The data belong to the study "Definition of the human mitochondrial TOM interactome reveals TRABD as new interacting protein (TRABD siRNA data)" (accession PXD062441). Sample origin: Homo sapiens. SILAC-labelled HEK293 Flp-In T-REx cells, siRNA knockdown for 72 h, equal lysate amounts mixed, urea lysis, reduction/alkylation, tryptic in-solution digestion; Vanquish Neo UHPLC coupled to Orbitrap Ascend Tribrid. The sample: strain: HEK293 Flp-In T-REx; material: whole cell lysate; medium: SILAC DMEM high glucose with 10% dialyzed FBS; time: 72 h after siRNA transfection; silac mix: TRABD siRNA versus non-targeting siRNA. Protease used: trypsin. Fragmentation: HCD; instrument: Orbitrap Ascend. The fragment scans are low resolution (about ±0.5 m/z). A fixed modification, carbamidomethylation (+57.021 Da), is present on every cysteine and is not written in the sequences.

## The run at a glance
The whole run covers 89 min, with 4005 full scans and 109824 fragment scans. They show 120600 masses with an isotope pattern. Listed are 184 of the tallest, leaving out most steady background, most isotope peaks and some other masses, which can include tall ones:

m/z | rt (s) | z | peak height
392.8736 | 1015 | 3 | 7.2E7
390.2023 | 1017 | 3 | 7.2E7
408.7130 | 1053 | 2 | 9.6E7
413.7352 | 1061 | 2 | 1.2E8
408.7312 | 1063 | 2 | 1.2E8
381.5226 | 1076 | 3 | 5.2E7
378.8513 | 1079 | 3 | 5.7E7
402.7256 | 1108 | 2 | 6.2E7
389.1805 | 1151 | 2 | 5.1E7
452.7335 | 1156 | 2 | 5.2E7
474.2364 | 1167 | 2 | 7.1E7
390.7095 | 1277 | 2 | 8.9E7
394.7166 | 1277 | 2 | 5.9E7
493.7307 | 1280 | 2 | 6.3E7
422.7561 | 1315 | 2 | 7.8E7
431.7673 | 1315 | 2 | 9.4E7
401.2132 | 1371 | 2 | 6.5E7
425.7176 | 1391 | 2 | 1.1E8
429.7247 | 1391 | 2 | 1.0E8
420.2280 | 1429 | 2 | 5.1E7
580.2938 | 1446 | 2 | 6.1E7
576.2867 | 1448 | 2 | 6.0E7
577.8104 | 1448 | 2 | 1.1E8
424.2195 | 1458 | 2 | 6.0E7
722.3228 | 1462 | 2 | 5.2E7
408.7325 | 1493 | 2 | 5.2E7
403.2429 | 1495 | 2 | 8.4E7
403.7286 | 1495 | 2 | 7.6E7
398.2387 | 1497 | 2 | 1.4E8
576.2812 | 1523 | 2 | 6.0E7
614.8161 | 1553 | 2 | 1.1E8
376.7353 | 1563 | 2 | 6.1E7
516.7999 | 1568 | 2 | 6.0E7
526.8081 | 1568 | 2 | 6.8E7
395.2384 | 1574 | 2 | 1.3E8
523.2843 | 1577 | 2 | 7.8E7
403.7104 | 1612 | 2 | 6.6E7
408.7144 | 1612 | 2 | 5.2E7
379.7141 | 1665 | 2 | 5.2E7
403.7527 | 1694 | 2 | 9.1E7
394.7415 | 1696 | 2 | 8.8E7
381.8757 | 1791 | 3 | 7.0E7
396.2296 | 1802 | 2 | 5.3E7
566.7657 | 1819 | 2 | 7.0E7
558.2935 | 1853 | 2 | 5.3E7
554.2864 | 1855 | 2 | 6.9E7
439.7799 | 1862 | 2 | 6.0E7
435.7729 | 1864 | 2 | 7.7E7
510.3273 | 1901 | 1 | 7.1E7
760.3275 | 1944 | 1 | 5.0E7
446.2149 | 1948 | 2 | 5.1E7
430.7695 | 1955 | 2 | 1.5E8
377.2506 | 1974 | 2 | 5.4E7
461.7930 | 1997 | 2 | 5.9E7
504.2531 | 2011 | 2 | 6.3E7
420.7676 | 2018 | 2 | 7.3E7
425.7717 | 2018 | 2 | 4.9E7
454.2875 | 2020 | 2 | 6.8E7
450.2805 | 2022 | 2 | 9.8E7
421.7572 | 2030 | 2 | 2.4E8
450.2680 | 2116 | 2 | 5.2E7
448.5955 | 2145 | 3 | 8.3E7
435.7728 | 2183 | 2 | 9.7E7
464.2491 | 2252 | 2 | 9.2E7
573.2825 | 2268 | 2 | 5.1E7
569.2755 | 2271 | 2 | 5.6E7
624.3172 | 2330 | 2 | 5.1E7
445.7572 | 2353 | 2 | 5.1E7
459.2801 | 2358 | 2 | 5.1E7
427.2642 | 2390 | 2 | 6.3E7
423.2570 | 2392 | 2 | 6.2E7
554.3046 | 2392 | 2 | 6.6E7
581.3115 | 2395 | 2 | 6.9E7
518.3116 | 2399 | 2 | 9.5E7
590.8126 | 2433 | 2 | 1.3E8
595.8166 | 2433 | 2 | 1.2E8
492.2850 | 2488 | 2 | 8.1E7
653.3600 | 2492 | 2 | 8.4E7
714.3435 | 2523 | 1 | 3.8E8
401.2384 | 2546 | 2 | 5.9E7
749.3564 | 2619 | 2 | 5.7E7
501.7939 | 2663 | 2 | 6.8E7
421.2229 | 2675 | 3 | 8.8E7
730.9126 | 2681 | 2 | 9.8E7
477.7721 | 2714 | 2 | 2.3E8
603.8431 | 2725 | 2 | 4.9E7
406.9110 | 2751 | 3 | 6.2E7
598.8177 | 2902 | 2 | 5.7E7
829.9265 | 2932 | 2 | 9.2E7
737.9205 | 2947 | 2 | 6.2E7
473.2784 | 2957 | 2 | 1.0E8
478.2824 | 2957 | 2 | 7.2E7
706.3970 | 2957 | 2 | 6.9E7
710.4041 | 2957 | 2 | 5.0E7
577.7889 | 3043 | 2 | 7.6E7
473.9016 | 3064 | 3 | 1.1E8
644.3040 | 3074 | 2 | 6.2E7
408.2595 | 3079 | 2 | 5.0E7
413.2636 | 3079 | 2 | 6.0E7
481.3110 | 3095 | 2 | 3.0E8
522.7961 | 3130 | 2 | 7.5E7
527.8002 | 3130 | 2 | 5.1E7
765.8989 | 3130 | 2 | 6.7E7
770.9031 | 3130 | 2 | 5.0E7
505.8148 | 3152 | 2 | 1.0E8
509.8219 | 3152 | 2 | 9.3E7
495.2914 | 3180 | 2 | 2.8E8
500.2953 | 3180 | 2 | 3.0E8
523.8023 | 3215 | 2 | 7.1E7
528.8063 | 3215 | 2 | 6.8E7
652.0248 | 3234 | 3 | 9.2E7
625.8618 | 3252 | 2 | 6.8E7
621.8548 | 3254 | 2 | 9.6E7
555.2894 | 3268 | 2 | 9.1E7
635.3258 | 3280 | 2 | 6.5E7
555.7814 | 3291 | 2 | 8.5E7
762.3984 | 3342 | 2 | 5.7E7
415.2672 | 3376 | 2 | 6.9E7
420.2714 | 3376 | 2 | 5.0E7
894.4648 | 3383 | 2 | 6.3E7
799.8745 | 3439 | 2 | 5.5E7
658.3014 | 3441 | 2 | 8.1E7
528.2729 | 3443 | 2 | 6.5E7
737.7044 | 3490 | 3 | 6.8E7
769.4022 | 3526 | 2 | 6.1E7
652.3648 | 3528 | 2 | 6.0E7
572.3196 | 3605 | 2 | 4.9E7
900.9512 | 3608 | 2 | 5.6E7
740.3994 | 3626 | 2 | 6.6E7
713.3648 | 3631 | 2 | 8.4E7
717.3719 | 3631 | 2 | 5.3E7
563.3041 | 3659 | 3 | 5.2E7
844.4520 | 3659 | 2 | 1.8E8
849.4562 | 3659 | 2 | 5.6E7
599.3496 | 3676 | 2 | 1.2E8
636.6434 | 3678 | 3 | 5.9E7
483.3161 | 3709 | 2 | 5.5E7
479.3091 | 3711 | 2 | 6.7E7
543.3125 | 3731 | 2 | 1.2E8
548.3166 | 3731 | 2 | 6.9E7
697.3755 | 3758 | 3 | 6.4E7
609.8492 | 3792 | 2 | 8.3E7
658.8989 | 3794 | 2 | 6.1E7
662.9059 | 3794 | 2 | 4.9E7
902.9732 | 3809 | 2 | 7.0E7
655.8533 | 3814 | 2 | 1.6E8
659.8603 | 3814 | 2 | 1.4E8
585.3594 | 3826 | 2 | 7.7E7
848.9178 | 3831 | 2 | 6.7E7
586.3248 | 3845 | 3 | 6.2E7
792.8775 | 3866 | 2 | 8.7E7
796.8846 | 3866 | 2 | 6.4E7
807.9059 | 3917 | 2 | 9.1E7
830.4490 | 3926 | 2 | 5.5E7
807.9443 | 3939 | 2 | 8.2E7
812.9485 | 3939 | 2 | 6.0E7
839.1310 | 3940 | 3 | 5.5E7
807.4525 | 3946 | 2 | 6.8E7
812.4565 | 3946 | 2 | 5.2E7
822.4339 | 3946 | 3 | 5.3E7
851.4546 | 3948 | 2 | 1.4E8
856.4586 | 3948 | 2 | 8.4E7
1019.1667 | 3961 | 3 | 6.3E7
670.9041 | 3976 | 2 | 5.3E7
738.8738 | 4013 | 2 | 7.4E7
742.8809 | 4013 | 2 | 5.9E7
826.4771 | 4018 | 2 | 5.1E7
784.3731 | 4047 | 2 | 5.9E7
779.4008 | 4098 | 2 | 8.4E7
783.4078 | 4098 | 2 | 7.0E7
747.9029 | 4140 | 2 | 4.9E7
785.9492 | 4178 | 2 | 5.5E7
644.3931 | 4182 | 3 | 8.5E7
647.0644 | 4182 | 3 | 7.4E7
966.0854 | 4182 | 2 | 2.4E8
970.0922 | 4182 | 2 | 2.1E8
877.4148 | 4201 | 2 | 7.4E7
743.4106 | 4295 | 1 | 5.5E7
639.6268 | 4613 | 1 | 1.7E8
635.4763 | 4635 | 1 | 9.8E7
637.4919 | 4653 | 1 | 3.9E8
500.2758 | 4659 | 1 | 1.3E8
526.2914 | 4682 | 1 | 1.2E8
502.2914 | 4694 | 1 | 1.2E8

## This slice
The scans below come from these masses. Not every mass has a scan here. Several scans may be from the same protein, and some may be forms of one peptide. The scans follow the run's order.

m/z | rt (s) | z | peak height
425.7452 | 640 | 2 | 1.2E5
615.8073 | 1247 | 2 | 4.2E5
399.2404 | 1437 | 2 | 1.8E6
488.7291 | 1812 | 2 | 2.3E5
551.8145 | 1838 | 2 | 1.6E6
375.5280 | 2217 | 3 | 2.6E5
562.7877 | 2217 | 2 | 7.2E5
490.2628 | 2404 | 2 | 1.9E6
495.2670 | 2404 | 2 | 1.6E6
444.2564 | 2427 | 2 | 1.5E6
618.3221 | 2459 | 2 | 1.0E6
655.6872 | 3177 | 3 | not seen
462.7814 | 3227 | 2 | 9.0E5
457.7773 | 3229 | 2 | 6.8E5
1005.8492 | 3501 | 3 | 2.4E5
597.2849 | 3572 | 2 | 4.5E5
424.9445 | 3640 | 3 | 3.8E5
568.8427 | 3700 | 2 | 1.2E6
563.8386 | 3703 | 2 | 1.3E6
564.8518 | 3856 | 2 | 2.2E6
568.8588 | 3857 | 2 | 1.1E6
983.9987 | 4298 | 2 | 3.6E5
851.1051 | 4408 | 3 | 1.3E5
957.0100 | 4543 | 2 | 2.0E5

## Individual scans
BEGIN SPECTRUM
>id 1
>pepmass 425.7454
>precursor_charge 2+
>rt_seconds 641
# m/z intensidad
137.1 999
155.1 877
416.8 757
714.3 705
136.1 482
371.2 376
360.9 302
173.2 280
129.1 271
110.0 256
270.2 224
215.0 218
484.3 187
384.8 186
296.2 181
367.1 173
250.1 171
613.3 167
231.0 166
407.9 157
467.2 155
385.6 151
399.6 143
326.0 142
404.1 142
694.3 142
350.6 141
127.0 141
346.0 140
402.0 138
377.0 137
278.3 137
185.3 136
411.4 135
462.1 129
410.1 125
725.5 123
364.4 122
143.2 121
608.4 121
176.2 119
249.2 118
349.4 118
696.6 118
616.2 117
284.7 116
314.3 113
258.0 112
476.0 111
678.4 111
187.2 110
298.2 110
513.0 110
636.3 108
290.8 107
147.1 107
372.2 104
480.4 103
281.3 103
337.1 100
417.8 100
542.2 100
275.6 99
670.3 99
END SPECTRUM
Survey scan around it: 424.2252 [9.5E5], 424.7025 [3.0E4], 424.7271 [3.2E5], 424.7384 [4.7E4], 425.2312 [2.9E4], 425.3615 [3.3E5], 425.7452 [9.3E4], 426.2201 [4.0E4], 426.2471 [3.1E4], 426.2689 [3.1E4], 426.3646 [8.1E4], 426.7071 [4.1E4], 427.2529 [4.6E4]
Likeliest peptide: K[Label:13C(6)15N(2)]TEITDK[Label:13C(6)15N(2)]
Confidence: confident, 99%
Other candidates: none
From: RuvB-like 1 (RUVBL1, Q9Y265)
Peaks accounted for:
| m/z | ion |
|---|---|
| 155.1 | y1 +K[Label:13C(6)15N(2)] |
| 270.2 | y2 +D |
| 371.2 | y3 +T |
| 484.3 | y4 +I |
| 613.3 | y5 +E |
| 714.3 | y6 +T |
| 367.1 | b3 +K[Label:13C(6)15N(2)]TE |
| 137.1 | y1-H2O |
| 678.4 | b6-H2O |
| 416.8 | prec-H2O(2+) |
| 372.2 | y3 isotope |

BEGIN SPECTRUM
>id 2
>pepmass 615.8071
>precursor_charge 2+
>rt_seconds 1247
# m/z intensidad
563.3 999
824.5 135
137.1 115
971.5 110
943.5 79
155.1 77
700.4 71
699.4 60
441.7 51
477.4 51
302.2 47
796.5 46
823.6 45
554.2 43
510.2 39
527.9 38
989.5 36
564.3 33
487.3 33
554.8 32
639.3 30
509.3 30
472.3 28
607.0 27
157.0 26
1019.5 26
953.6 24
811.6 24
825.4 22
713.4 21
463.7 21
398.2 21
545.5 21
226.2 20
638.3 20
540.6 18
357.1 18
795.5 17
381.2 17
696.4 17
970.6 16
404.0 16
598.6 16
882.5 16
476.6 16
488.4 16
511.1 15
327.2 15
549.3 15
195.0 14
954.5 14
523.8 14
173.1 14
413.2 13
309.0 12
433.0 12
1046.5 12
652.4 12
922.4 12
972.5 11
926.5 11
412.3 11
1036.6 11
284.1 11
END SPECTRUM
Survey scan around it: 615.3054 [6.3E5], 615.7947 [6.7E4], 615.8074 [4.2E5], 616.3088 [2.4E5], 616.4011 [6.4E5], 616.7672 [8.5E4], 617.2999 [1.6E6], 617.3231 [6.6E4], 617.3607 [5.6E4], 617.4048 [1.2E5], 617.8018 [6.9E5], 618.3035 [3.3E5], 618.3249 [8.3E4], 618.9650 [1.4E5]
Likeliest peptide: NPPPNSDPNLR[Label:13C(6)15N(4)]
Confidence: leaning, 75%
Other candidates: none
From: Far upstream element-binding protein 3 (FUBP3, Q96I24), if the peptide is right
Peaks accounted for:
| m/z | ion |
|---|---|
| 509.3 | y4 |
| 1019.5 | y9 |
| 510.2 | y9(2+) |

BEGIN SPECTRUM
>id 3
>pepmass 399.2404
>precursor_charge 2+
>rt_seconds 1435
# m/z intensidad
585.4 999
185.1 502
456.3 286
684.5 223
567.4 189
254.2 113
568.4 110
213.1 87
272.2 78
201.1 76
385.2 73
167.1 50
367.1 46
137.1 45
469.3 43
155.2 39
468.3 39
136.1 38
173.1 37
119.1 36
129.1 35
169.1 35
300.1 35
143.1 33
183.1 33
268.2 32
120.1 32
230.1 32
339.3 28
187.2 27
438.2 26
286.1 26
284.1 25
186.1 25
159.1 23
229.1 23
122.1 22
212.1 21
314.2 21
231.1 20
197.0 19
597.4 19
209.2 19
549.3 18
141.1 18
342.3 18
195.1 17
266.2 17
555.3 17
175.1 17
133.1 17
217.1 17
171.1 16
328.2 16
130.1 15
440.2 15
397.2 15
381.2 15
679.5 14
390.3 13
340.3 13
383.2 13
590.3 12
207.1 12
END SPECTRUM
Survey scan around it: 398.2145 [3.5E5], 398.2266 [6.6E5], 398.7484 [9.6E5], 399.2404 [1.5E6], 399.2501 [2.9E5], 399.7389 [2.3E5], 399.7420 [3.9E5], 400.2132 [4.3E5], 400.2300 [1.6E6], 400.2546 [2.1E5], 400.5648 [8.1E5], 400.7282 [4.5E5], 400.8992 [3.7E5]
Likeliest peptide: LVEAISR[Label:13C(6)15N(4)]
Confidence: confident, 99%
Other candidates: none
From: Cytoplasmic dynein 1 heavy chain 1 (DYNC1H1, Q14204)
Peaks accounted for:
| m/z | ion |
|---|---|
| 272.2 | y2 +SR[Label:13C(6)15N(4)] |
| 385.2 | y3 +I |
| 456.3 | y4 +A |
| 585.4 | y5 +E |
| 684.5 | y6 +V |
| 213.1 | b2 +LV |
| 254.2 | y2-H2O |
| 438.2 | y4-H2O |
| 567.4 | y5-H2O |
| 314.2 | a3 |
| 185.1 | y1 or a2 |

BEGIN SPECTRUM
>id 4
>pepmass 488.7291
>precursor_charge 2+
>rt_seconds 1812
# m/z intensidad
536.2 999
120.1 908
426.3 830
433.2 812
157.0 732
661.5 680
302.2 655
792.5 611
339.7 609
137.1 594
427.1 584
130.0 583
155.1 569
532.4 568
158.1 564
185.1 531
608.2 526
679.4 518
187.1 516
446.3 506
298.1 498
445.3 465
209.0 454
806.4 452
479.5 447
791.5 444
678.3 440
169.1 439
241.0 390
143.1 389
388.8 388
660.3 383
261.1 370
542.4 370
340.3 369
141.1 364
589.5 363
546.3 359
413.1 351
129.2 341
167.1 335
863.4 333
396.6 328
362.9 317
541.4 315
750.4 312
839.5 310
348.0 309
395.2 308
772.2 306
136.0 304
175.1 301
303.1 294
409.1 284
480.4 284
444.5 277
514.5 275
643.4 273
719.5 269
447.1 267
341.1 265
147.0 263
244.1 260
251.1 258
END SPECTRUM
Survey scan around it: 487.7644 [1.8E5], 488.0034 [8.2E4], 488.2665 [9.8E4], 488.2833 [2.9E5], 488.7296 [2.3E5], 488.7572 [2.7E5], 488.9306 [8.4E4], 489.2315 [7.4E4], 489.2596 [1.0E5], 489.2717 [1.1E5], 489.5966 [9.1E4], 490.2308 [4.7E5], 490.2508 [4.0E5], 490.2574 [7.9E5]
Likeliest peptide: EGEEVMFK[Label:13C(6)15N(2)]
Confidence: confident, 99%
Other candidates: none
From: Cytoplasmic dynein 1 heavy chain 1 (DYNC1H1, Q14204)
Peaks accounted for:
| m/z | ion |
|---|---|
| 155.1 | y1 +K[Label:13C(6)15N(2)] |
| 302.2 | y2 +F |
| 433.2 | y3 +M |
| 532.4 | y4 +V |
| 661.5 | y5 +E |
| 187.1 | b2 +EG |
| 445.3 | b4 +EE |
| 137.1 | y1-H2O |
| 643.4 | y5-H2O |
| 169.1 | b2-H2O |
| 479.5 | prec-H2O(2+) |
| 120.1 | Imm-F |

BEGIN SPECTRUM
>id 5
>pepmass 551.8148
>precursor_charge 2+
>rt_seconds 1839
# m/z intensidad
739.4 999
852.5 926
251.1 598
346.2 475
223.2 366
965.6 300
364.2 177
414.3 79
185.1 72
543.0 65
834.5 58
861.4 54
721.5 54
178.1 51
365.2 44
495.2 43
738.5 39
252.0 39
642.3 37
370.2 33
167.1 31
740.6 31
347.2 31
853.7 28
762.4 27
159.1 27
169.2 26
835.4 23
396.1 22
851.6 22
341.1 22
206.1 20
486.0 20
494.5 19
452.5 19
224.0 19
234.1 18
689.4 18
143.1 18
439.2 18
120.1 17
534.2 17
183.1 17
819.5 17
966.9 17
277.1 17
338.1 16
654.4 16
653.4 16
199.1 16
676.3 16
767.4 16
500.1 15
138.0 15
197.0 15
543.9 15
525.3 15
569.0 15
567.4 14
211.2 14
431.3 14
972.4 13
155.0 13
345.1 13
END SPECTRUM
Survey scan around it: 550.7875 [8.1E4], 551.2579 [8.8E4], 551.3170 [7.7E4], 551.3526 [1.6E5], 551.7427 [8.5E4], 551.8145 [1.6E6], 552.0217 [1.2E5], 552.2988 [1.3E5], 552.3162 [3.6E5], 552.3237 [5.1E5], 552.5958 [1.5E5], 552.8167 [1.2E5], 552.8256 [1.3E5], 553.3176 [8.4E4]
Likeliest peptide: HLLPVETQR[Label:13C(6)15N(4)]
Confidence: confident, 99%
Other candidates: none
From: Cytoplasmic dynein 1 heavy chain 1 (DYNC1H1, Q14204)
Peaks accounted for:
| m/z | ion |
|---|---|
| 185.1 | y1 +R[Label:13C(6)15N(4)] |
| 414.3 | y3 +TQ |
| 642.3 | y5 +VE |
| 739.4 | y6 +P |
| 370.2 | y6(2+) |
| 852.5 | y7 +L |
| 965.6 | y8 +L |
| 251.1 | b2 +HL |
| 364.2 | b3 +L |
| 167.1 | y1-H2O |
| 396.1 | y3-H2O |
| 721.5 | y6-H2O |
| 834.5 | y7-H2O |
| 346.2 | b3-H2O |
| 223.2 | a2 |
| 762.4 | a7 |
| 365.2 | b3 isotope |
| 740.6 | y6 isotope |
| 853.7 | y7 isotope |

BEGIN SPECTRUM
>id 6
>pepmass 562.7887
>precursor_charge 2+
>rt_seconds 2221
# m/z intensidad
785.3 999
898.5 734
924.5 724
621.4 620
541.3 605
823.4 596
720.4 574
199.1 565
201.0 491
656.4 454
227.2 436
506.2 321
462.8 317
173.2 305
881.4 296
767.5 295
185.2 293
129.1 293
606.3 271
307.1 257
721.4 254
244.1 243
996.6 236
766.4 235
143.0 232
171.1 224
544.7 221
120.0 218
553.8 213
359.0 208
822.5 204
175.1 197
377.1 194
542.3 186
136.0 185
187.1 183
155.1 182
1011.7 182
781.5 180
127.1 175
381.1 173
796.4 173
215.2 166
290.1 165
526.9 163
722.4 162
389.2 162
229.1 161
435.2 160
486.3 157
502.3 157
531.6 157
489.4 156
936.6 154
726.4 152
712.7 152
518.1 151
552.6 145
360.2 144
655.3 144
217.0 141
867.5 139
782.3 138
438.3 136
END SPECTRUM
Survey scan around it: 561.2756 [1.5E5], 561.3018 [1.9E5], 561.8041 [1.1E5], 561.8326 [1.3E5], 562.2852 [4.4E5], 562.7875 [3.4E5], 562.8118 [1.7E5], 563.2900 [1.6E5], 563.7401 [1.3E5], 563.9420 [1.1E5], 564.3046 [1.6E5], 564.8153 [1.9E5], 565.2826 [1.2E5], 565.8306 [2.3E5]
Likeliest peptide: AEGFVDALHR[Label:13C(6)15N(4)]
Confidence: confident, 99%
Other candidates: none
From: Far upstream element-binding protein 3 (FUBP3, Q96I24)
Peaks accounted for:
| m/z | ion |
|---|---|
| 185.2 | y1 +R[Label:13C(6)15N(4)] |
| 435.2 | y3 +LH |
| 506.2 | y4 +A |
| 621.4 | y5 +D |
| 720.4 | y6 +V |
| 867.5 | y7 +F |
| 924.5 | y8 +G |
| 462.8 | y8(2+) |
| 201.0 | b2 +AE |
| 486.3 | b5-H2O |
| 785.3 | b8-H2O |
| 173.2 | a2 |
| 377.1 | a4 |
| 553.8 | prec-H2O(2+) |
| 120.0 | Imm-F |
| 721.4 | y6 isotope |

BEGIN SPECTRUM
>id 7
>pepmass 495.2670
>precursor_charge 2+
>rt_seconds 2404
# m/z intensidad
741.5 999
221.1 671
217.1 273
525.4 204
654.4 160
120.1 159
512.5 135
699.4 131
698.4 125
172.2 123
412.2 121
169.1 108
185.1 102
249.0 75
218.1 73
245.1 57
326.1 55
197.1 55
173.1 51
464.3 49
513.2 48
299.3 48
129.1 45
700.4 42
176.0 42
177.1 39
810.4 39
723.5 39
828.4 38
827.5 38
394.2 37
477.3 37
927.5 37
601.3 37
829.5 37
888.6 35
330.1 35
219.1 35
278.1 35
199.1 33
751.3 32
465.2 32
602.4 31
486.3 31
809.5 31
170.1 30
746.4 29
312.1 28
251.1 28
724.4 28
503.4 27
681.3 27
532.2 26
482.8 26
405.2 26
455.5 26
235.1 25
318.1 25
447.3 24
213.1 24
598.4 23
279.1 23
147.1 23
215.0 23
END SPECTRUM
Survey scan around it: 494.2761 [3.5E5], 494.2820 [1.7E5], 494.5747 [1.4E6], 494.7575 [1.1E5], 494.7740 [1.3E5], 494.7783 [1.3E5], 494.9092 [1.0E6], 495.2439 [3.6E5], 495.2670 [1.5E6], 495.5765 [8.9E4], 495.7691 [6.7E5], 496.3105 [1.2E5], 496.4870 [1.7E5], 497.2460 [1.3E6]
Likeliest peptide: TFSEILNR[Label:13C(6)15N(4)]
Confidence: confident, 99%
Other candidates: none
From: Cytoplasmic dynein 1 heavy chain 1 (DYNC1H1, Q14204)
Peaks accounted for:
| m/z | ion |
|---|---|
| 185.1 | y1 +R[Label:13C(6)15N(4)] |
| 299.3 | y2 +N |
| 412.2 | y3 +L |
| 525.4 | y4 +I |
| 654.4 | y5 +E |
| 741.5 | y6 +S |
| 888.6 | y7 +F |
| 249.0 | b2 +TF |
| 723.5 | y6-H2O |
| 318.1 | b3-H2O |
| 447.3 | b4-H2O |
| 221.1 | a2 |
| 120.1 | Imm-F |

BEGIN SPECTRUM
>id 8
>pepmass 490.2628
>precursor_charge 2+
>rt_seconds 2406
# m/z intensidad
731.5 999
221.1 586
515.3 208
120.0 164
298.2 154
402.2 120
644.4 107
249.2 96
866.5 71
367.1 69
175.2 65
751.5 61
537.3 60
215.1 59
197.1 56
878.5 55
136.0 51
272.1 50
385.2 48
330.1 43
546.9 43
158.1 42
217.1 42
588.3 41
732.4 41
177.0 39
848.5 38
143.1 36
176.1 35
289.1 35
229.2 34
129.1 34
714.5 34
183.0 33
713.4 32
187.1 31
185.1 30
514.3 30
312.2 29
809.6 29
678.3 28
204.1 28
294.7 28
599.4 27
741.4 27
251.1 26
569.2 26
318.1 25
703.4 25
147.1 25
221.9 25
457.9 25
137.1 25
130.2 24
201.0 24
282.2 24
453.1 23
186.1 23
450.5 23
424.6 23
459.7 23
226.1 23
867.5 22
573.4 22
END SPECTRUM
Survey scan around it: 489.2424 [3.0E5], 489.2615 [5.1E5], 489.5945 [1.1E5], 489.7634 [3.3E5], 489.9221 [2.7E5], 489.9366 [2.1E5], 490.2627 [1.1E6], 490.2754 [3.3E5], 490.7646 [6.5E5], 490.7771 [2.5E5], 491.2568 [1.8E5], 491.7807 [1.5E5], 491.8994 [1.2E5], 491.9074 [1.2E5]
Relative to scan 7, this peptide measures about 10.01 Da lighter. The peaks in common include scan 7's b2. Moved by the same mass: scan 7's y1 to 175.2, y2 to 289.1, y3 to 402.2, y4 to 515.3, y5 to 644.4.
Likeliest peptide: TFSEILNR
Confidence: confident, 99%
Other candidates: none
From: Cytoplasmic dynein 1 heavy chain 1 (DYNC1H1, Q14204)
Peaks accounted for:
| m/z | ion |
|---|---|
| 175.2 | y1 +R |
| 289.1 | y2 +N |
| 402.2 | y3 +L |
| 515.3 | y4 +I |
| 644.4 | y5 +E |
| 731.5 | y6 +S |
| 878.5 | y7 +F |
| 249.2 | b2 +TF |
| 158.1 | y1-NH3 |
| 272.1 | y2-NH3 |
| 713.4 | y6-H2O |
| 221.1 | a2 |
| 120.0 | Imm-F |
| 732.4 | y6 isotope |

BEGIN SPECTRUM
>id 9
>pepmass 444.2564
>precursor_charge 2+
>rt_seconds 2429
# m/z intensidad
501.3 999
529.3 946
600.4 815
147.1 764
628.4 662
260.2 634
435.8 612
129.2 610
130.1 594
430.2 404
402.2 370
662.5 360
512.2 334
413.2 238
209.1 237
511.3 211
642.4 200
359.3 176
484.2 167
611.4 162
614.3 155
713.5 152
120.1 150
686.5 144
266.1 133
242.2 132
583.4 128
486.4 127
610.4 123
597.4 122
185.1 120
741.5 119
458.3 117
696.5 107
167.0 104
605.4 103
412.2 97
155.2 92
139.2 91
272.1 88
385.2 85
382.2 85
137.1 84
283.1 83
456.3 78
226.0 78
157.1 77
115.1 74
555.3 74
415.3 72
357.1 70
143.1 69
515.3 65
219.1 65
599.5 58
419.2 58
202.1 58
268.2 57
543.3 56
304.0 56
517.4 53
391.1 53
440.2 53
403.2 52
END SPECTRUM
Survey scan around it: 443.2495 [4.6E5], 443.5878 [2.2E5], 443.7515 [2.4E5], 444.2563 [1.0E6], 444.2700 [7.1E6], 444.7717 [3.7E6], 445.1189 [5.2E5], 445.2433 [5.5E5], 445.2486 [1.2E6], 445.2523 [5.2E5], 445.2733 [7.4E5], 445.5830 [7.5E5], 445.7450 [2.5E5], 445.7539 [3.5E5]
Likeliest peptide: SNSLAFIK[Label:13C(6)15N(2)]
Confidence: leaning, 75%
Other candidates: none
From: Cytoplasmic dynein 1 heavy chain 1 (DYNC1H1, Q14204), if the peptide is right
Peaks accounted for:
| m/z | ion |
|---|---|
| 155.2 | y1 +K[Label:13C(6)15N(2)] |
| 268.2 | y2 +I |
| 415.3 | y3 +F |
| 486.4 | y4 +A |
| 599.5 | y5 +L |
| 686.5 | y6 +S |
| 202.1 | b2 +SN |
| 402.2 | b4 +SL |
| 137.1 | y1-H2O |
| 185.1 | b2-NH3 |
| 272.1 | b3-NH3 |
| 385.2 | b4-NH3 |
| 456.3 | b5-NH3 |
| 120.1 | Imm-F |
| 403.2 | b4 isotope |

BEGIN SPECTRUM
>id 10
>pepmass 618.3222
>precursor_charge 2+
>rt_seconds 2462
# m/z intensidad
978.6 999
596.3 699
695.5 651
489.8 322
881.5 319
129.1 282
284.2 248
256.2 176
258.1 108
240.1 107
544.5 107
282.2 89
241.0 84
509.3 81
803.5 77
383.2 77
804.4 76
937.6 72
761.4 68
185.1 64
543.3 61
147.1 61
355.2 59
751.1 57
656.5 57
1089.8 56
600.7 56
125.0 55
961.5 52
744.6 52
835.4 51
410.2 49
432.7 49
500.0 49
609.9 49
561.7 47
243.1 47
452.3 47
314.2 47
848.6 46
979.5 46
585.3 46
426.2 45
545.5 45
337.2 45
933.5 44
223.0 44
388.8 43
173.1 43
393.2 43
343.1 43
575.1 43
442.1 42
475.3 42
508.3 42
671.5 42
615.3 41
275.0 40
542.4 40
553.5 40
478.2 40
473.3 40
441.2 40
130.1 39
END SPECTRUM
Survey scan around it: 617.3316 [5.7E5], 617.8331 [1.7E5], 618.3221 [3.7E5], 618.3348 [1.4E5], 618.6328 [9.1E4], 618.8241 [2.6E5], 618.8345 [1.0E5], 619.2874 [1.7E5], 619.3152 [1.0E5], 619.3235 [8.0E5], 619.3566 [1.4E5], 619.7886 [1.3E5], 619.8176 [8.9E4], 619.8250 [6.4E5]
Likeliest peptide: EQPWVSVQPR[Label:13C(6)15N(4)]
Confidence: confident, 99%
Other candidates: none
From: Cytoplasmic dynein 1 heavy chain 1 (DYNC1H1, Q14204)
Peaks accounted for:
| m/z | ion |
|---|---|
| 185.1 | y1 +R[Label:13C(6)15N(4)] |
| 282.2 | y2 +P |
| 410.2 | y3 +Q |
| 509.3 | y4 +V |
| 596.3 | y5 +S |
| 695.5 | y6 +V |
| 881.5 | y7 +W |
| 441.2 | y7(2+) |
| 978.6 | y8 +P |
| 489.8 | y8(2+) |
| 258.1 | b2 +EQ |
| 355.2 | b3 +P |
| 393.2 | y3-NH3 |
| 961.5 | y8-NH3 |
| 240.1 | b2-H2O |
| 337.2 | b3-H2O |
| 979.5 | y8 isotope |

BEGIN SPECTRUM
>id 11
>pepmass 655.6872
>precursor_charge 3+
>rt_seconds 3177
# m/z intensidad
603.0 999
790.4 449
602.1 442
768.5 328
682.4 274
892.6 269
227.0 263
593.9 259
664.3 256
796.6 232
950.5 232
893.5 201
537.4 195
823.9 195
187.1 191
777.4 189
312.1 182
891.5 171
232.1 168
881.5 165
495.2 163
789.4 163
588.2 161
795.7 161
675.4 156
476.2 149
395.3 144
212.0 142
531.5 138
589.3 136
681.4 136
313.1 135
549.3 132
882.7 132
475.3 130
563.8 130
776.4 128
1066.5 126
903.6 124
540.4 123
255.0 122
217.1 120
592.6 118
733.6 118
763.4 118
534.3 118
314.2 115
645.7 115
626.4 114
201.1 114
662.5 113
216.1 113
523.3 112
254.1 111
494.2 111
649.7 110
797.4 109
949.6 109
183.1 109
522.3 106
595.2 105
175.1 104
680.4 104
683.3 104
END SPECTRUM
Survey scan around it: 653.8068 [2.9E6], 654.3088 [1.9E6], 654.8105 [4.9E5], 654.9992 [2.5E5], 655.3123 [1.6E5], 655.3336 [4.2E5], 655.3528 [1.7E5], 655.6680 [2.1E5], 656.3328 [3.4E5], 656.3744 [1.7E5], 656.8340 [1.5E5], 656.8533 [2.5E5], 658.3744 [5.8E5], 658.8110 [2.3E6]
Likeliest peptide: R[Label:13C(6)15N(4)]PLDDGVGNQLGALVHQR[Label:13C(6)15N(4)]
Confidence: confident, 99%
Other candidates: none
From: Far upstream element-binding protein 3 (FUBP3, Q96I24)
Peaks accounted for:
| m/z | ion |
|---|---|
| 549.3 | y4 |
| 662.5 | y5 +L |
| 790.4 | y7 +GA |
| 903.6 | y8 +L |
| 602.1 | y11(2+) +GNQ |
| 664.3 | b6 |
| 763.4 | b7 +V |
| 588.2 | b11(2+) |
| 475.3 | b4-NH3 |

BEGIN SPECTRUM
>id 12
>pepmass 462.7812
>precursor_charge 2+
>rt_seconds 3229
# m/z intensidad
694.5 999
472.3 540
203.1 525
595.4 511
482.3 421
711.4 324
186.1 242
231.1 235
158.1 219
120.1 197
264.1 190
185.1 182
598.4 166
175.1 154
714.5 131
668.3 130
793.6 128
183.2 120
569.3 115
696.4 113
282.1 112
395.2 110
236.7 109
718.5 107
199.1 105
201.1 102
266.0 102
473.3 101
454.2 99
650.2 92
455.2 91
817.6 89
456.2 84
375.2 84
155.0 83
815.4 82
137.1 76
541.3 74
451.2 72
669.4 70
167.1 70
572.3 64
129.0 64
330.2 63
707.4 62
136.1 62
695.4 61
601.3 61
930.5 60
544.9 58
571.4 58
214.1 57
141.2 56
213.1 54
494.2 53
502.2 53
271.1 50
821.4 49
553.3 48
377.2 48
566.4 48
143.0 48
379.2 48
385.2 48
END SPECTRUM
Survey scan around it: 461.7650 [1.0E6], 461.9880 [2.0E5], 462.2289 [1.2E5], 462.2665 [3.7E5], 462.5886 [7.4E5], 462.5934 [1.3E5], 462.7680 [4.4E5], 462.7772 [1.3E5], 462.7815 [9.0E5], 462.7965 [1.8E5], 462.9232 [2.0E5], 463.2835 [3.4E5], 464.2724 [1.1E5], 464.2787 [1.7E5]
Likeliest peptide: MVVLSLPR[Label:13C(6)15N(4)]
Confidence: confident, 99%
Other candidates: none
From: Cytoplasmic dynein 1 heavy chain 1 (DYNC1H1, Q14204)
Peaks accounted for:
| m/z | ion |
|---|---|
| 185.1 | y1 +R[Label:13C(6)15N(4)] |
| 282.1 | y2 +P |
| 395.2 | y3 +L |
| 482.3 | y4 +S |
| 595.4 | y5 +L |
| 694.5 | y6 +V |
| 793.6 | y7 +V |
| 231.1 | b2 +MV |
| 330.2 | b3 +V |
| 167.1 | y1-H2O |
| 264.1 | y2-H2O |
| 377.2 | y3-H2O |
| 213.1 | b2-H2O |
| 214.1 | b2-NH3 |
| 203.1 | a2 |
| 695.4 | y6 isotope |

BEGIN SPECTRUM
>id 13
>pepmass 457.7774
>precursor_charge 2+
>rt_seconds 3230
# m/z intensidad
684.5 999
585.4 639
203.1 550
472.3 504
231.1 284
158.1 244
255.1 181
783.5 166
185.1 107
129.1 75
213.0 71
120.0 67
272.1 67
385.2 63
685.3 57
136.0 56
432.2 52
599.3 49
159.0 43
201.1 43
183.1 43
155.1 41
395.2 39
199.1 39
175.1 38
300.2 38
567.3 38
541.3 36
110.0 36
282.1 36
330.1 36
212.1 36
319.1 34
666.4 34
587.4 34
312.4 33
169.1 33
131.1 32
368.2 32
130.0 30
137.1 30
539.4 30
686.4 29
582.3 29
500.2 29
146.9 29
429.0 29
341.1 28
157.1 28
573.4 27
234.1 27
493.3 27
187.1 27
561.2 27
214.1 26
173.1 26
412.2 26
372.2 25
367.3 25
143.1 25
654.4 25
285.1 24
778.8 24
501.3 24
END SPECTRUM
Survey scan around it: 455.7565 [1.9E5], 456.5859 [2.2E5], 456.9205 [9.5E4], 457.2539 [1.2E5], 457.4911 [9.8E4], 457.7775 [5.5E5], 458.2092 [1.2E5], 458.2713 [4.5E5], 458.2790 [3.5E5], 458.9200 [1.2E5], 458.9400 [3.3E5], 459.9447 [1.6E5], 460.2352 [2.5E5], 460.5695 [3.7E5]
Compared with scan 12, the neutral mass is about 10.01 Da lighter. Recurring here: that scan's b2 and b3. Moved by the same mass: scan 12's y1 to 175.1, y2 to 272.1, y3 to 385.2, y4 to 472.3, y5 to 585.4.
Likeliest peptide: MVVLSLPR
Confidence: confident, 99%
Other candidates: none
From: Cytoplasmic dynein 1 heavy chain 1 (DYNC1H1, Q14204)
Peaks accounted for:
| m/z | ion |
|---|---|
| 175.1 | y1 +R |
| 272.1 | y2 +P |
| 385.2 | y3 +L |
| 472.3 | y4 +S |
| 585.4 | y5 +L |
| 684.5 | y6 +V |
| 783.5 | y7 +V |
| 231.1 | b2 +MV |
| 330.1 | b3 +V |
| 157.1 | y1-H2O |
| 158.1 | y1-NH3 |
| 255.1 | y2-NH3 |
| 367.3 | y3-H2O |
| 567.3 | y5-H2O |
| 666.4 | y6-H2O |
| 213.0 | b2-H2O |
| 203.1 | a2 |
| 685.3 | y6 isotope |

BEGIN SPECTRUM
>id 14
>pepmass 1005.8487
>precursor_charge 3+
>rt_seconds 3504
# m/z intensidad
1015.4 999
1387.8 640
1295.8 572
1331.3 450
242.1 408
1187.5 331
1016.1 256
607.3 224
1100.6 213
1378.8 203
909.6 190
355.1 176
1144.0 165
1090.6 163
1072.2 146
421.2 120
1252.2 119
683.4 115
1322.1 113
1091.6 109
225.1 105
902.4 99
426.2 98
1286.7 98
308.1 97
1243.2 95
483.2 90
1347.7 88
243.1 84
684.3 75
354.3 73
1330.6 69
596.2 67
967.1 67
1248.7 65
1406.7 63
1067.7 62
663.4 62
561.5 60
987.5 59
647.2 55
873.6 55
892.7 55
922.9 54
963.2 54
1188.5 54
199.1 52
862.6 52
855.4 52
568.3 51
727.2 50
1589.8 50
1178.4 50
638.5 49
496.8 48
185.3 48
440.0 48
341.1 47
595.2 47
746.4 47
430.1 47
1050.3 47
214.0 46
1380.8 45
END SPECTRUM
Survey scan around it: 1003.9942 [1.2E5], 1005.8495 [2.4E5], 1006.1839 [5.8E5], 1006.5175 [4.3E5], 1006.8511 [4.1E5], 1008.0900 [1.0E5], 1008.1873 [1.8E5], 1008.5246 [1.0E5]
Likeliest peptide: IQIASESSGIPER[Label:13C(6)15N(4)]PCVLTGTPESIEQAK[Label:13C(6)15N(2)]
Confidence: confident, 99%
Other candidates: none
From: Far upstream element-binding protein 3 (FUBP3, Q96I24)
Peaks accounted for:
| m/z | ion |
|---|---|
| 354.3 | y3 +QAK[Label:13C(6)15N(2)] |
| 483.2 | y4 +E |
| 683.4 | y6 +SI |
| 909.6 | y8 +PE |
| 1067.7 | y10 +GT |
| 1380.8 | y13 +VLT |
| 902.4 | y16(2+) +R[Label:13C(6)15N(4)]PC |
| 967.1 | y17(2+) +E |
| 1015.4 | y18(2+) +P |
| 1072.2 | y19(2+) +I |
| 1100.6 | y20(2+) +G |
| 1144.0 | y21(2+) +S |
| 1187.5 | y22(2+) +S |
| 1252.2 | y23(2+) +E |
| 1295.8 | y24(2+) +S |
| 1331.3 | y25(2+) +A |
| 1387.8 | y26(2+) +I |
| 242.1 | b2 +IQ |
| 355.1 | b3 +I |
| 426.2 | b4 +A |
| 873.6 | b9 |
| 1378.8 | b13 |
| 1243.2 | y23-H2O(2+) |
| 1286.7 | y24-H2O(2+) |
| 225.1 | b2-NH3 |
| 855.4 | b9-H2O |

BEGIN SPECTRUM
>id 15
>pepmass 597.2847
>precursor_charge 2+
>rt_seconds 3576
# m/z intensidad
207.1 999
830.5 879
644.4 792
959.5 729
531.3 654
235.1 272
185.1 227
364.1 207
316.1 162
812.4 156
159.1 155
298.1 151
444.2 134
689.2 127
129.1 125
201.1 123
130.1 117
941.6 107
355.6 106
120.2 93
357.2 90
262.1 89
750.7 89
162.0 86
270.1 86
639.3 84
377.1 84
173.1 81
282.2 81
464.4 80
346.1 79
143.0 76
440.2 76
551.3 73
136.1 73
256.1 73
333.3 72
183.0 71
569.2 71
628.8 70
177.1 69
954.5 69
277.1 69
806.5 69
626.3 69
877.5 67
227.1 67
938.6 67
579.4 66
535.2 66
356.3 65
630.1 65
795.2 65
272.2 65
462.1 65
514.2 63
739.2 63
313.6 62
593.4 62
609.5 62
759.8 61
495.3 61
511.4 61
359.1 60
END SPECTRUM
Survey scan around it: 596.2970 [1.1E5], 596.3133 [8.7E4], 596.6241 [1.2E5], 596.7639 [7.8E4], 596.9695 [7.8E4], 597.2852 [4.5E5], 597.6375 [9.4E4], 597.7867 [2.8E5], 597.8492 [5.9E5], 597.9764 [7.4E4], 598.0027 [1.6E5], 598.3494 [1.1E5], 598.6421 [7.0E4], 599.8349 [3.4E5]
Likeliest peptide: SFEWLSQMR[Label:13C(6)15N(4)]
Confidence: confident, 99%
Other candidates: none
From: Cytoplasmic dynein 1 heavy chain 1 (DYNC1H1, Q14204)
Peaks accounted for:
| m/z | ion |
|---|---|
| 185.1 | y1 +R[Label:13C(6)15N(4)] |
| 316.1 | y2 +M |
| 444.2 | y3 +Q |
| 531.3 | y4 +S |
| 644.4 | y5 +L |
| 830.5 | y6 +W |
| 959.5 | y7 +E |
| 235.1 | b2 +SF |
| 364.1 | b3 +E |
| 298.1 | y2-H2O |
| 514.2 | y4-NH3 |
| 626.3 | y5-H2O |
| 812.4 | y6-H2O |
| 346.1 | b3-H2O |
| 207.1 | a2 |
| 120.2 | Imm-F |
| 159.1 | Imm-W |

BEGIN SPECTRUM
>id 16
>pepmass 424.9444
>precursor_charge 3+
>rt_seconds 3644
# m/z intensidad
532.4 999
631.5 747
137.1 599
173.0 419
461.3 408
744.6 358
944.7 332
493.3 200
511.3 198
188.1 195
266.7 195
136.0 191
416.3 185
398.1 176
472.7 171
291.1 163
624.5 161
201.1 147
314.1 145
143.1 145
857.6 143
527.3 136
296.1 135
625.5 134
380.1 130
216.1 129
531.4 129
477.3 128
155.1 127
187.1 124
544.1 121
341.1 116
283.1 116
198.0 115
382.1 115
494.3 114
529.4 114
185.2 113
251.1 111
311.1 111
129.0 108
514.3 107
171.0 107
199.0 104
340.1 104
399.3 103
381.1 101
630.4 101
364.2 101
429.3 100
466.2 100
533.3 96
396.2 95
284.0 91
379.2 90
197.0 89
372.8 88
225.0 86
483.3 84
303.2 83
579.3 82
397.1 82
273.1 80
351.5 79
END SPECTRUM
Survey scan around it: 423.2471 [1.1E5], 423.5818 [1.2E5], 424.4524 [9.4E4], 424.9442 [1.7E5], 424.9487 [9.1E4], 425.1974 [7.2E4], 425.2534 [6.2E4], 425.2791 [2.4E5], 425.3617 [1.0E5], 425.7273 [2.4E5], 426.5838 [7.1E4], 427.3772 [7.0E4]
Likeliest peptide: NTISLLVAGLK[Label:13C(6)15N(2)]K[Label:13C(6)15N(2)]
Confidence: confident, 99%
Other candidates: none
From: Cytoplasmic dynein 1 heavy chain 1 (DYNC1H1, Q14204)
Peaks accounted for:
| m/z | ion |
|---|---|
| 155.1 | y1 +K[Label:13C(6)15N(2)] |
| 291.1 | y2 +K[Label:13C(6)15N(2)] |
| 461.3 | y4 +GL |
| 532.4 | y5 +A |
| 266.7 | y5(2+) |
| 631.5 | y6 +V |
| 744.6 | y7 +L |
| 372.8 | y7(2+) |
| 857.6 | y8 +L |
| 429.3 | y8(2+) |
| 944.7 | y9 +S |
| 216.1 | b2 +NT |
| 416.3 | b4 +IS |
| 137.1 | y1-H2O |
| 273.1 | y2-H2O |
| 511.3 | b5-H2O |
| 529.4 | y10(2+) or b5 |
| 533.3 | y5 isotope |

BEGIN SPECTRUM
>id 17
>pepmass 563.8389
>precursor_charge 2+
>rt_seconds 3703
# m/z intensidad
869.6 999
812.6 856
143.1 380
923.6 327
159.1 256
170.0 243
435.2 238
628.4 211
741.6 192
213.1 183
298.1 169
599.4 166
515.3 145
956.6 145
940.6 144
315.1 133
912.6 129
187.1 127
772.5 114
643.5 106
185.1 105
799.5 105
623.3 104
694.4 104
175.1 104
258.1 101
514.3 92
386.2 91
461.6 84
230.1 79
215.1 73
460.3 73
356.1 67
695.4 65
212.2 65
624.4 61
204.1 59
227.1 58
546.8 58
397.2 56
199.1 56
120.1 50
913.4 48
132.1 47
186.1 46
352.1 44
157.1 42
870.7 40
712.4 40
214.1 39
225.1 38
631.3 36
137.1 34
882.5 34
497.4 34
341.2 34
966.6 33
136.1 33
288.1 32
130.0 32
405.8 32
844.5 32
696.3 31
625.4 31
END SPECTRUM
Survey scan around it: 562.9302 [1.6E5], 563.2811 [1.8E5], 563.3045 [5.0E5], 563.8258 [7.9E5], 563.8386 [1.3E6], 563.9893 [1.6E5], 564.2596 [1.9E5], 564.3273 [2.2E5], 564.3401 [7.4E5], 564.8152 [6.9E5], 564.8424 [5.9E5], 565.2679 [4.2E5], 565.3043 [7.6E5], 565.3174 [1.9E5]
Likeliest peptide: WQALLVQIR
Confidence: confident, 99%
Other candidates: none
From: Cytoplasmic dynein 1 heavy chain 1 (DYNC1H1, Q14204)
Peaks accounted for:
| m/z | ion |
|---|---|
| 175.1 | y1 +R |
| 288.1 | y2 +I |
| 515.3 | y4 +VQ |
| 258.1 | y4(2+) |
| 628.4 | y5 +L |
| 741.6 | y6 +L |
| 812.6 | y7 +A |
| 940.6 | y8 +Q |
| 315.1 | b2 +WQ |
| 386.2 | b3 +A |
| 157.1 | y1-H2O |
| 923.6 | y8-NH3 |
| 298.1 | b2-NH3 |
| 694.4 | b6-NH3 |

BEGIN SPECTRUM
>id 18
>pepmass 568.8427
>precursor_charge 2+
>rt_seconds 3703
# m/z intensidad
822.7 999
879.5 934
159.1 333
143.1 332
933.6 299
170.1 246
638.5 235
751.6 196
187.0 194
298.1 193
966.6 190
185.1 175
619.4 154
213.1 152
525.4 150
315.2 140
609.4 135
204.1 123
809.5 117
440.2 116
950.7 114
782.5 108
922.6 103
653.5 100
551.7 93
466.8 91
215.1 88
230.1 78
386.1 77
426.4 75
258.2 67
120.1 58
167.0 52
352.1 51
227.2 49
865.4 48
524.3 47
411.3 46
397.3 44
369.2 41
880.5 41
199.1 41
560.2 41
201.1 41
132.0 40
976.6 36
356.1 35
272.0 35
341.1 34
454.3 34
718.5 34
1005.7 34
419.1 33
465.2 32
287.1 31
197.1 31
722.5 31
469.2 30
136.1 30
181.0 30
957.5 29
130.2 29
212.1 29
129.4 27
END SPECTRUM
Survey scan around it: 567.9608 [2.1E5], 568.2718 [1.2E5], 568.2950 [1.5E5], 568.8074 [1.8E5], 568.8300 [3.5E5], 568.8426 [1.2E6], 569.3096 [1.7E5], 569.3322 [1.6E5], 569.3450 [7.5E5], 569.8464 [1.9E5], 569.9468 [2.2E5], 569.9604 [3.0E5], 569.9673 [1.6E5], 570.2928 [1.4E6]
Relative to scan 17, this peptide measures about 10.01 Da heavier. Shared peaks include scan 17's b2 and b3. Shifted by that mass: that scan's y1 to 185.1, y4 to 525.4, y5 to 638.5, y6 to 751.6, y7 to 822.7.
Likeliest peptide: WQALLVQIR[Label:13C(6)15N(4)]
Confidence: confident, 99%
Other candidates: none
From: Cytoplasmic dynein 1 heavy chain 1 (DYNC1H1, Q14204)
Peaks accounted for:
| m/z | ion |
|---|---|
| 185.1 | y1 +R[Label:13C(6)15N(4)] |
| 426.4 | y3 +QI |
| 525.4 | y4 +V |
| 638.5 | y5 +L |
| 751.6 | y6 +L |
| 822.7 | y7 +A |
| 950.7 | y8 +Q |
| 315.2 | b2 +WQ |
| 386.1 | b3 +A |
| 933.6 | y8-NH3 |
| 298.1 | b2-NH3 |
| 369.2 | b3-NH3 |
| 287.1 | a2 |

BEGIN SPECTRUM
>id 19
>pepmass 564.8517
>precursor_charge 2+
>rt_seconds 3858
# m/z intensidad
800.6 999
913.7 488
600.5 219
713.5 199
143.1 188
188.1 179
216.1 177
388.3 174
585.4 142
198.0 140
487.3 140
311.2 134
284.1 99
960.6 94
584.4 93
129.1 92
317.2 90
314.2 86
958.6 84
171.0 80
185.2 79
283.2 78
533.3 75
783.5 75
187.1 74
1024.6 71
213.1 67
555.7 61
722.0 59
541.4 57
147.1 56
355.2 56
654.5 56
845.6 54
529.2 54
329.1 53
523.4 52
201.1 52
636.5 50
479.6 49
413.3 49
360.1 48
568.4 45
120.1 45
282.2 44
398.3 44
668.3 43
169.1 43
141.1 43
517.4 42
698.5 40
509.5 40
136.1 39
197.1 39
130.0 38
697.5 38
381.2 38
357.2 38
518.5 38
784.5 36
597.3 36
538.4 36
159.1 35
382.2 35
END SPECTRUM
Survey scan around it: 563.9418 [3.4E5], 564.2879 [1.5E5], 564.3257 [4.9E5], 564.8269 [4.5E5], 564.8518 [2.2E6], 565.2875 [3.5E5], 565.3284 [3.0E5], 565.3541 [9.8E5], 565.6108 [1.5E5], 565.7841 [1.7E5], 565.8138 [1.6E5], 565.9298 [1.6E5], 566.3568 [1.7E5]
Relative to scan 16, this peptide measures about 144.12 Da lighter. The peaks in common include that scan's b2. Moved by the same mass: scan 16's y2 to 147.1 (y1 here), y4 to 317.2 (y3 here), y5 to 388.3 (y4 here), y6 to 487.3 (y5 here), y7 to 600.5 (y6 here).
Likeliest peptide: NTISLLVAGLK
Confidence: confident, 99%
Other candidates: none
From: Cytoplasmic dynein 1 heavy chain 1 (DYNC1H1, Q14204)
Peaks accounted for:
| m/z | ion |
|---|---|
| 147.1 | y1 +K |
| 317.2 | y3 +GL |
| 388.3 | y4 +A |
| 487.3 | y5 +V |
| 600.5 | y6 +L |
| 713.5 | y7 +L |
| 800.6 | y8 +S |
| 913.7 | y9 +I |
| 216.1 | b2 +NT |
| 329.1 | b3 +I |
| 529.2 | b5 +SL |
| 129.1 | y1-H2O |
| 783.5 | y8-NH3 |
| 198.0 | b2-H2O |
| 311.2 | b3-H2O |
| 398.3 | b4-H2O |
| 188.1 | a2 |

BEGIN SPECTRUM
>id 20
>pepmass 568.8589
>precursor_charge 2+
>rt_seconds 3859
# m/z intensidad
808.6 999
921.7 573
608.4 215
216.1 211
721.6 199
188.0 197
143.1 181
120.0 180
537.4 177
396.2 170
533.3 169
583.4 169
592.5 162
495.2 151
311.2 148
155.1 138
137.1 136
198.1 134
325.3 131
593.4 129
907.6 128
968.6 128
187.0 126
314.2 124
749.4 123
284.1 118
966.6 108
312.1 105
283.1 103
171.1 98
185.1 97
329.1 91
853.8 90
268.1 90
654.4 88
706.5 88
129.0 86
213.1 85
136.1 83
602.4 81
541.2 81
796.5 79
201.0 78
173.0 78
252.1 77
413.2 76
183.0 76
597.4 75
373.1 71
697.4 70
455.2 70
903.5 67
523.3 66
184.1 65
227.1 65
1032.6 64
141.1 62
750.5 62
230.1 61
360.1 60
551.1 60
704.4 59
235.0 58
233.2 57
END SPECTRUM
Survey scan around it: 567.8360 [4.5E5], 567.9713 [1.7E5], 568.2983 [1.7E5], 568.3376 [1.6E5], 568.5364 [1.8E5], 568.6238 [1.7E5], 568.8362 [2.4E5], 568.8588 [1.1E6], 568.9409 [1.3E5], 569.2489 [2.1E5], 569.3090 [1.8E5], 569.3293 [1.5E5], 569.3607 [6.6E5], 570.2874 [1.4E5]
Relative to scan 19, this peptide measures about 8.01 Da heavier. Shared peaks include scan 19's b2 and b3. Shifted by that mass: that scan's y1 to 155.1, y3 to 325.3, y4 to 396.2, y5 to 495.2, y6 to 608.4.
Likeliest peptide: NTISLLVAGLK[Label:13C(6)15N(2)]
Confidence: confident, 99%
Other candidates: none
From: Cytoplasmic dynein 1 heavy chain 1 (DYNC1H1, Q14204)
Peaks accounted for:
| m/z | ion |
|---|---|
| 155.1 | y1 +K[Label:13C(6)15N(2)] |
| 268.1 | y2 +L |
| 325.3 | y3 +G |
| 396.2 | y4 +A |
| 495.2 | y5 +V |
| 608.4 | y6 +L |
| 721.6 | y7 +L |
| 808.6 | y8 +S |
| 921.7 | y9 +I |
| 216.1 | b2 +NT |
| 329.1 | b3 +I |
| 137.1 | y1-H2O |
| 704.4 | y7-NH3 |
| 903.5 | y9-H2O |
| 198.1 | b2-H2O |
| 311.2 | b3-H2O |
| 188.0 | a2 |

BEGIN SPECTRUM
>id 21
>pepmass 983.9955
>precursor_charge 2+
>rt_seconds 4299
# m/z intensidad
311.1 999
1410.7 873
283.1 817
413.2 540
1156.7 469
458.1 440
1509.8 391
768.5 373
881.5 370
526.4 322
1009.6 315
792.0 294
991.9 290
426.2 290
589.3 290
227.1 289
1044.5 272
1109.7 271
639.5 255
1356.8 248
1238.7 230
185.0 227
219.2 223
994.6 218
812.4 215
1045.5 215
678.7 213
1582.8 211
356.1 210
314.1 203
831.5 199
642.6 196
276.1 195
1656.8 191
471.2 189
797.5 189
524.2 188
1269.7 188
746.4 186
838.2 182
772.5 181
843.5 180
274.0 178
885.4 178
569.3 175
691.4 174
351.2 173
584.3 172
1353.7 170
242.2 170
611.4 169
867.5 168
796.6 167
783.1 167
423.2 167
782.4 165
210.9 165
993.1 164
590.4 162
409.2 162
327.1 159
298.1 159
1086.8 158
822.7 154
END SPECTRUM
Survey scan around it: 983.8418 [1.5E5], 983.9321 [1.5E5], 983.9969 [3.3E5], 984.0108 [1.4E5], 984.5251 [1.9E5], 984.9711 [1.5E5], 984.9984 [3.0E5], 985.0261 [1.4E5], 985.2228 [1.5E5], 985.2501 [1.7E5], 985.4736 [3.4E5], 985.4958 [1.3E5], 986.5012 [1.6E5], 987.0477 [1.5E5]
Likeliest peptide: FYFVGDEDLLEIIGNSK[Label:13C(6)15N(2)]
Confidence: confident, 99%
Other candidates: none
From: Cytoplasmic dynein 1 heavy chain 1 (DYNC1H1, Q14204)
Peaks accounted for:
| m/z | ion |
|---|---|
| 242.2 | y2 +SK[Label:13C(6)15N(2)] |
| 356.1 | y3 +N |
| 413.2 | y4 +G |
| 526.4 | y5 +I |
| 639.5 | y6 +I |
| 768.5 | y7 +E |
| 881.5 | y8 +L |
| 994.6 | y9 +L |
| 1109.7 | y10 +D |
| 1238.7 | y11 +E |
| 1353.7 | y12 +D |
| 1410.7 | y13 +G |
| 1509.8 | y14 +V |
| 1656.8 | y15 +F |
| 311.1 | b2 +FY |
| 458.1 | b3 +F |
| 283.1 | a2 |

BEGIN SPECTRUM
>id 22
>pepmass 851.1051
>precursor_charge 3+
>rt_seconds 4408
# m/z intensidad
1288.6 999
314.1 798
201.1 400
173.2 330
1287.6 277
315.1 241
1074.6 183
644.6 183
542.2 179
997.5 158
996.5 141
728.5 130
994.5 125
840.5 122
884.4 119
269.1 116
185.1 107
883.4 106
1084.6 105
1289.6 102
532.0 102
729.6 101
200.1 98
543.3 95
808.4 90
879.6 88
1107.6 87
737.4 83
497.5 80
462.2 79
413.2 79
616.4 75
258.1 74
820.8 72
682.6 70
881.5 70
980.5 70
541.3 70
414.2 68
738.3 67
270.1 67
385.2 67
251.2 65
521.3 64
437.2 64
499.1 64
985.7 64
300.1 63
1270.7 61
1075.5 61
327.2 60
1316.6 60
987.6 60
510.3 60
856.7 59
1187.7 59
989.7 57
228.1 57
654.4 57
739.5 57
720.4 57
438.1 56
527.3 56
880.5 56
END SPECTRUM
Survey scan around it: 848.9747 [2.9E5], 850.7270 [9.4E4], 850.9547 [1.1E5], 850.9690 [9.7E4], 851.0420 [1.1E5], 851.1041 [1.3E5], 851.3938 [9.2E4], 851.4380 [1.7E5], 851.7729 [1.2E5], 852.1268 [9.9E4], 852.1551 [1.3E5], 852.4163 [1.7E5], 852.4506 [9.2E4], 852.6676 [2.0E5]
Likeliest peptide: LDR[Label:13C(6)15N(4)]DPASGTALQEISFWLNLER[Label:13C(6)15N(4)]
Confidence: confident, 99%
Other candidates: none
From: Cytoplasmic dynein 1 heavy chain 1 (DYNC1H1, Q14204)
Peaks accounted for:
| m/z | ion |
|---|---|
| 185.1 | y1 +R[Label:13C(6)15N(4)] |
| 314.1 | y2 +E |
| 541.3 | y4 +NL |
| 654.4 | y5 +L |
| 840.5 | y6 +W |
| 987.6 | y7 +F |
| 1074.6 | y8 +S |
| 1187.7 | y9 +I |
| 1316.6 | y10 +E |
| 510.3 | b4 |
| 462.2 | b9(2+) |
| 994.5 | b10 +A |
| 1107.6 | b11 +L |
| 201.1 | a2 |
| 737.4 | a7 |
| 1075.5 | y8 isotope |

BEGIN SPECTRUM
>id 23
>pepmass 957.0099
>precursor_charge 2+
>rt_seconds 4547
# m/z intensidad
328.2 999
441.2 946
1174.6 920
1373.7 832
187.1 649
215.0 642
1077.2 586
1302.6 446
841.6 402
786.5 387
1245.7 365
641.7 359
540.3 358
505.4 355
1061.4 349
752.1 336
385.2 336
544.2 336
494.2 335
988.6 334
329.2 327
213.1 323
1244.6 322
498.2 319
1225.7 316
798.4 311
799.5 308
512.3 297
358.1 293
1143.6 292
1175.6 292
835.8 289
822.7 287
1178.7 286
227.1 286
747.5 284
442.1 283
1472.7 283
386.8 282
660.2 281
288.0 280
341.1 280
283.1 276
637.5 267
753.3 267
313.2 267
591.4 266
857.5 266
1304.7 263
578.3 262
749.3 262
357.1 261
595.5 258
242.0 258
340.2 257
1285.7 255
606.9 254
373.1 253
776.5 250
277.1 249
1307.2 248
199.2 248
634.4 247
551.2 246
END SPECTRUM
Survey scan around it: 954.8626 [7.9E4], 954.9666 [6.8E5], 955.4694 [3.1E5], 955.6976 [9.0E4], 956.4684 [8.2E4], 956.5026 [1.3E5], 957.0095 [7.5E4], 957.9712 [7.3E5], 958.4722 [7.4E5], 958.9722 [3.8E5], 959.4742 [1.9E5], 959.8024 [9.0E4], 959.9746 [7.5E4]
Likeliest peptide: DVLLVAQGEMALEEFLK[Label:13C(6)15N(2)]
Confidence: confident, 99%
Other candidates: none
From: Cytoplasmic dynein 1 heavy chain 1 (DYNC1H1, Q14204)
Peaks accounted for:
| m/z | ion |
|---|---|
| 544.2 | y4 |
| 786.5 | y6 +LE |
| 857.5 | y7 +A |
| 988.6 | y8 +M |
| 1174.6 | y10 +GE |
| 1302.6 | y11 +Q |
| 1373.7 | y12 +A |
| 1472.7 | y13 +V |
| 215.0 | b2 +DV |
| 328.2 | b3 +L |
| 441.2 | b4 +L |
| 540.3 | b5 +V |
| 1285.7 | y11-NH3 |
| 187.1 | a2 |
| 512.3 | a5 |
| 442.1 | b4 isotope |
| 1175.6 | y10 isotope |

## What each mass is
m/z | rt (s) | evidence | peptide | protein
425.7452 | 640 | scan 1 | K[Label:13C(6)15N(2)]TEITDK[Label:13C(6)15N(2)] | RUVBL1
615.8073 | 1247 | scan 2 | NPPPNSDPNLR[Label:13C(6)15N(4)] (uncertain) | FUBP3, if the peptide is right
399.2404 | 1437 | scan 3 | LVEAISR[Label:13C(6)15N(4)] | DYNC1H1
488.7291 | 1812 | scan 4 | EGEEVMFK[Label:13C(6)15N(2)] | DYNC1H1
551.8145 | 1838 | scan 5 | HLLPVETQR[Label:13C(6)15N(4)] | DYNC1H1
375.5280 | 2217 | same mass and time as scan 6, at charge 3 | AEGFVDALHR[Label:13C(6)15N(4)] | FUBP3
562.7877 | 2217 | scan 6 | AEGFVDALHR[Label:13C(6)15N(4)] | FUBP3
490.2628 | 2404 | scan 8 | TFSEILNR | DYNC1H1
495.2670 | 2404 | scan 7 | TFSEILNR[Label:13C(6)15N(4)] | DYNC1H1
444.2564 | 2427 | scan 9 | SNSLAFIK[Label:13C(6)15N(2)] (uncertain) | DYNC1H1, if the peptide is right
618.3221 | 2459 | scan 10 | EQPWVSVQPR[Label:13C(6)15N(4)] | DYNC1H1
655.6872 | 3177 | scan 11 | R[Label:13C(6)15N(4)]PLDDGVGNQLGALVHQR[Label:13C(6)15N(4)] | FUBP3
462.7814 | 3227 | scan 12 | MVVLSLPR[Label:13C(6)15N(4)] | DYNC1H1
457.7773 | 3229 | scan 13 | MVVLSLPR | DYNC1H1
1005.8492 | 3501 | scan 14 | IQIASESSGIPER[Label:13C(6)15N(4)]PCVLTGTPESIEQAK[Label:13C(6)15N(2)] | FUBP3
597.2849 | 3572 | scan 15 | SFEWLSQMR[Label:13C(6)15N(4)] | DYNC1H1
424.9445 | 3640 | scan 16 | NTISLLVAGLK[Label:13C(6)15N(2)]K[Label:13C(6)15N(2)] | DYNC1H1
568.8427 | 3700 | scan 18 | WQALLVQIR[Label:13C(6)15N(4)] | DYNC1H1
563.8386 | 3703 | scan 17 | WQALLVQIR | DYNC1H1
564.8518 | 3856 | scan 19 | NTISLLVAGLK | DYNC1H1
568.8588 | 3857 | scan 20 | NTISLLVAGLK[Label:13C(6)15N(2)] | DYNC1H1
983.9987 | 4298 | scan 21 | FYFVGDEDLLEIIGNSK[Label:13C(6)15N(2)] | DYNC1H1
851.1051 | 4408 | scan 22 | LDR[Label:13C(6)15N(4)]DPASGTALQEISFWLNLER[Label:13C(6)15N(4)] | DYNC1H1
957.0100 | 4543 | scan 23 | DVLLVAQGEMALEEFLK[Label:13C(6)15N(2)] | DYNC1H1

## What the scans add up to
- Scans 3, 4, 5, 7, 8, 10, 12, 13, 15, 16, 17, 18, 19, 20, 21, 22 and 23: 13 peptides of Cytoplasmic dynein 1 heavy chain 1 (DYNC1H1, Q14204). These scans cover residues 262-283, 380-386, 799-810, 873-880, 991-998, 1079-1087, 1348-1357, 1448-1464, 1559-1567, 1629-1645, 1680-1687 and 1835-1843 of its 4646 residues. Scan 9 may belong here too.
- Scans 6, 11 and 14: 3 peptides of Far upstream element-binding protein 3 (FUBP3, Q96I24). These scans cover residues 16-25, 58-75 and 111-138 of its 572 residues. Scan 2 may belong here too.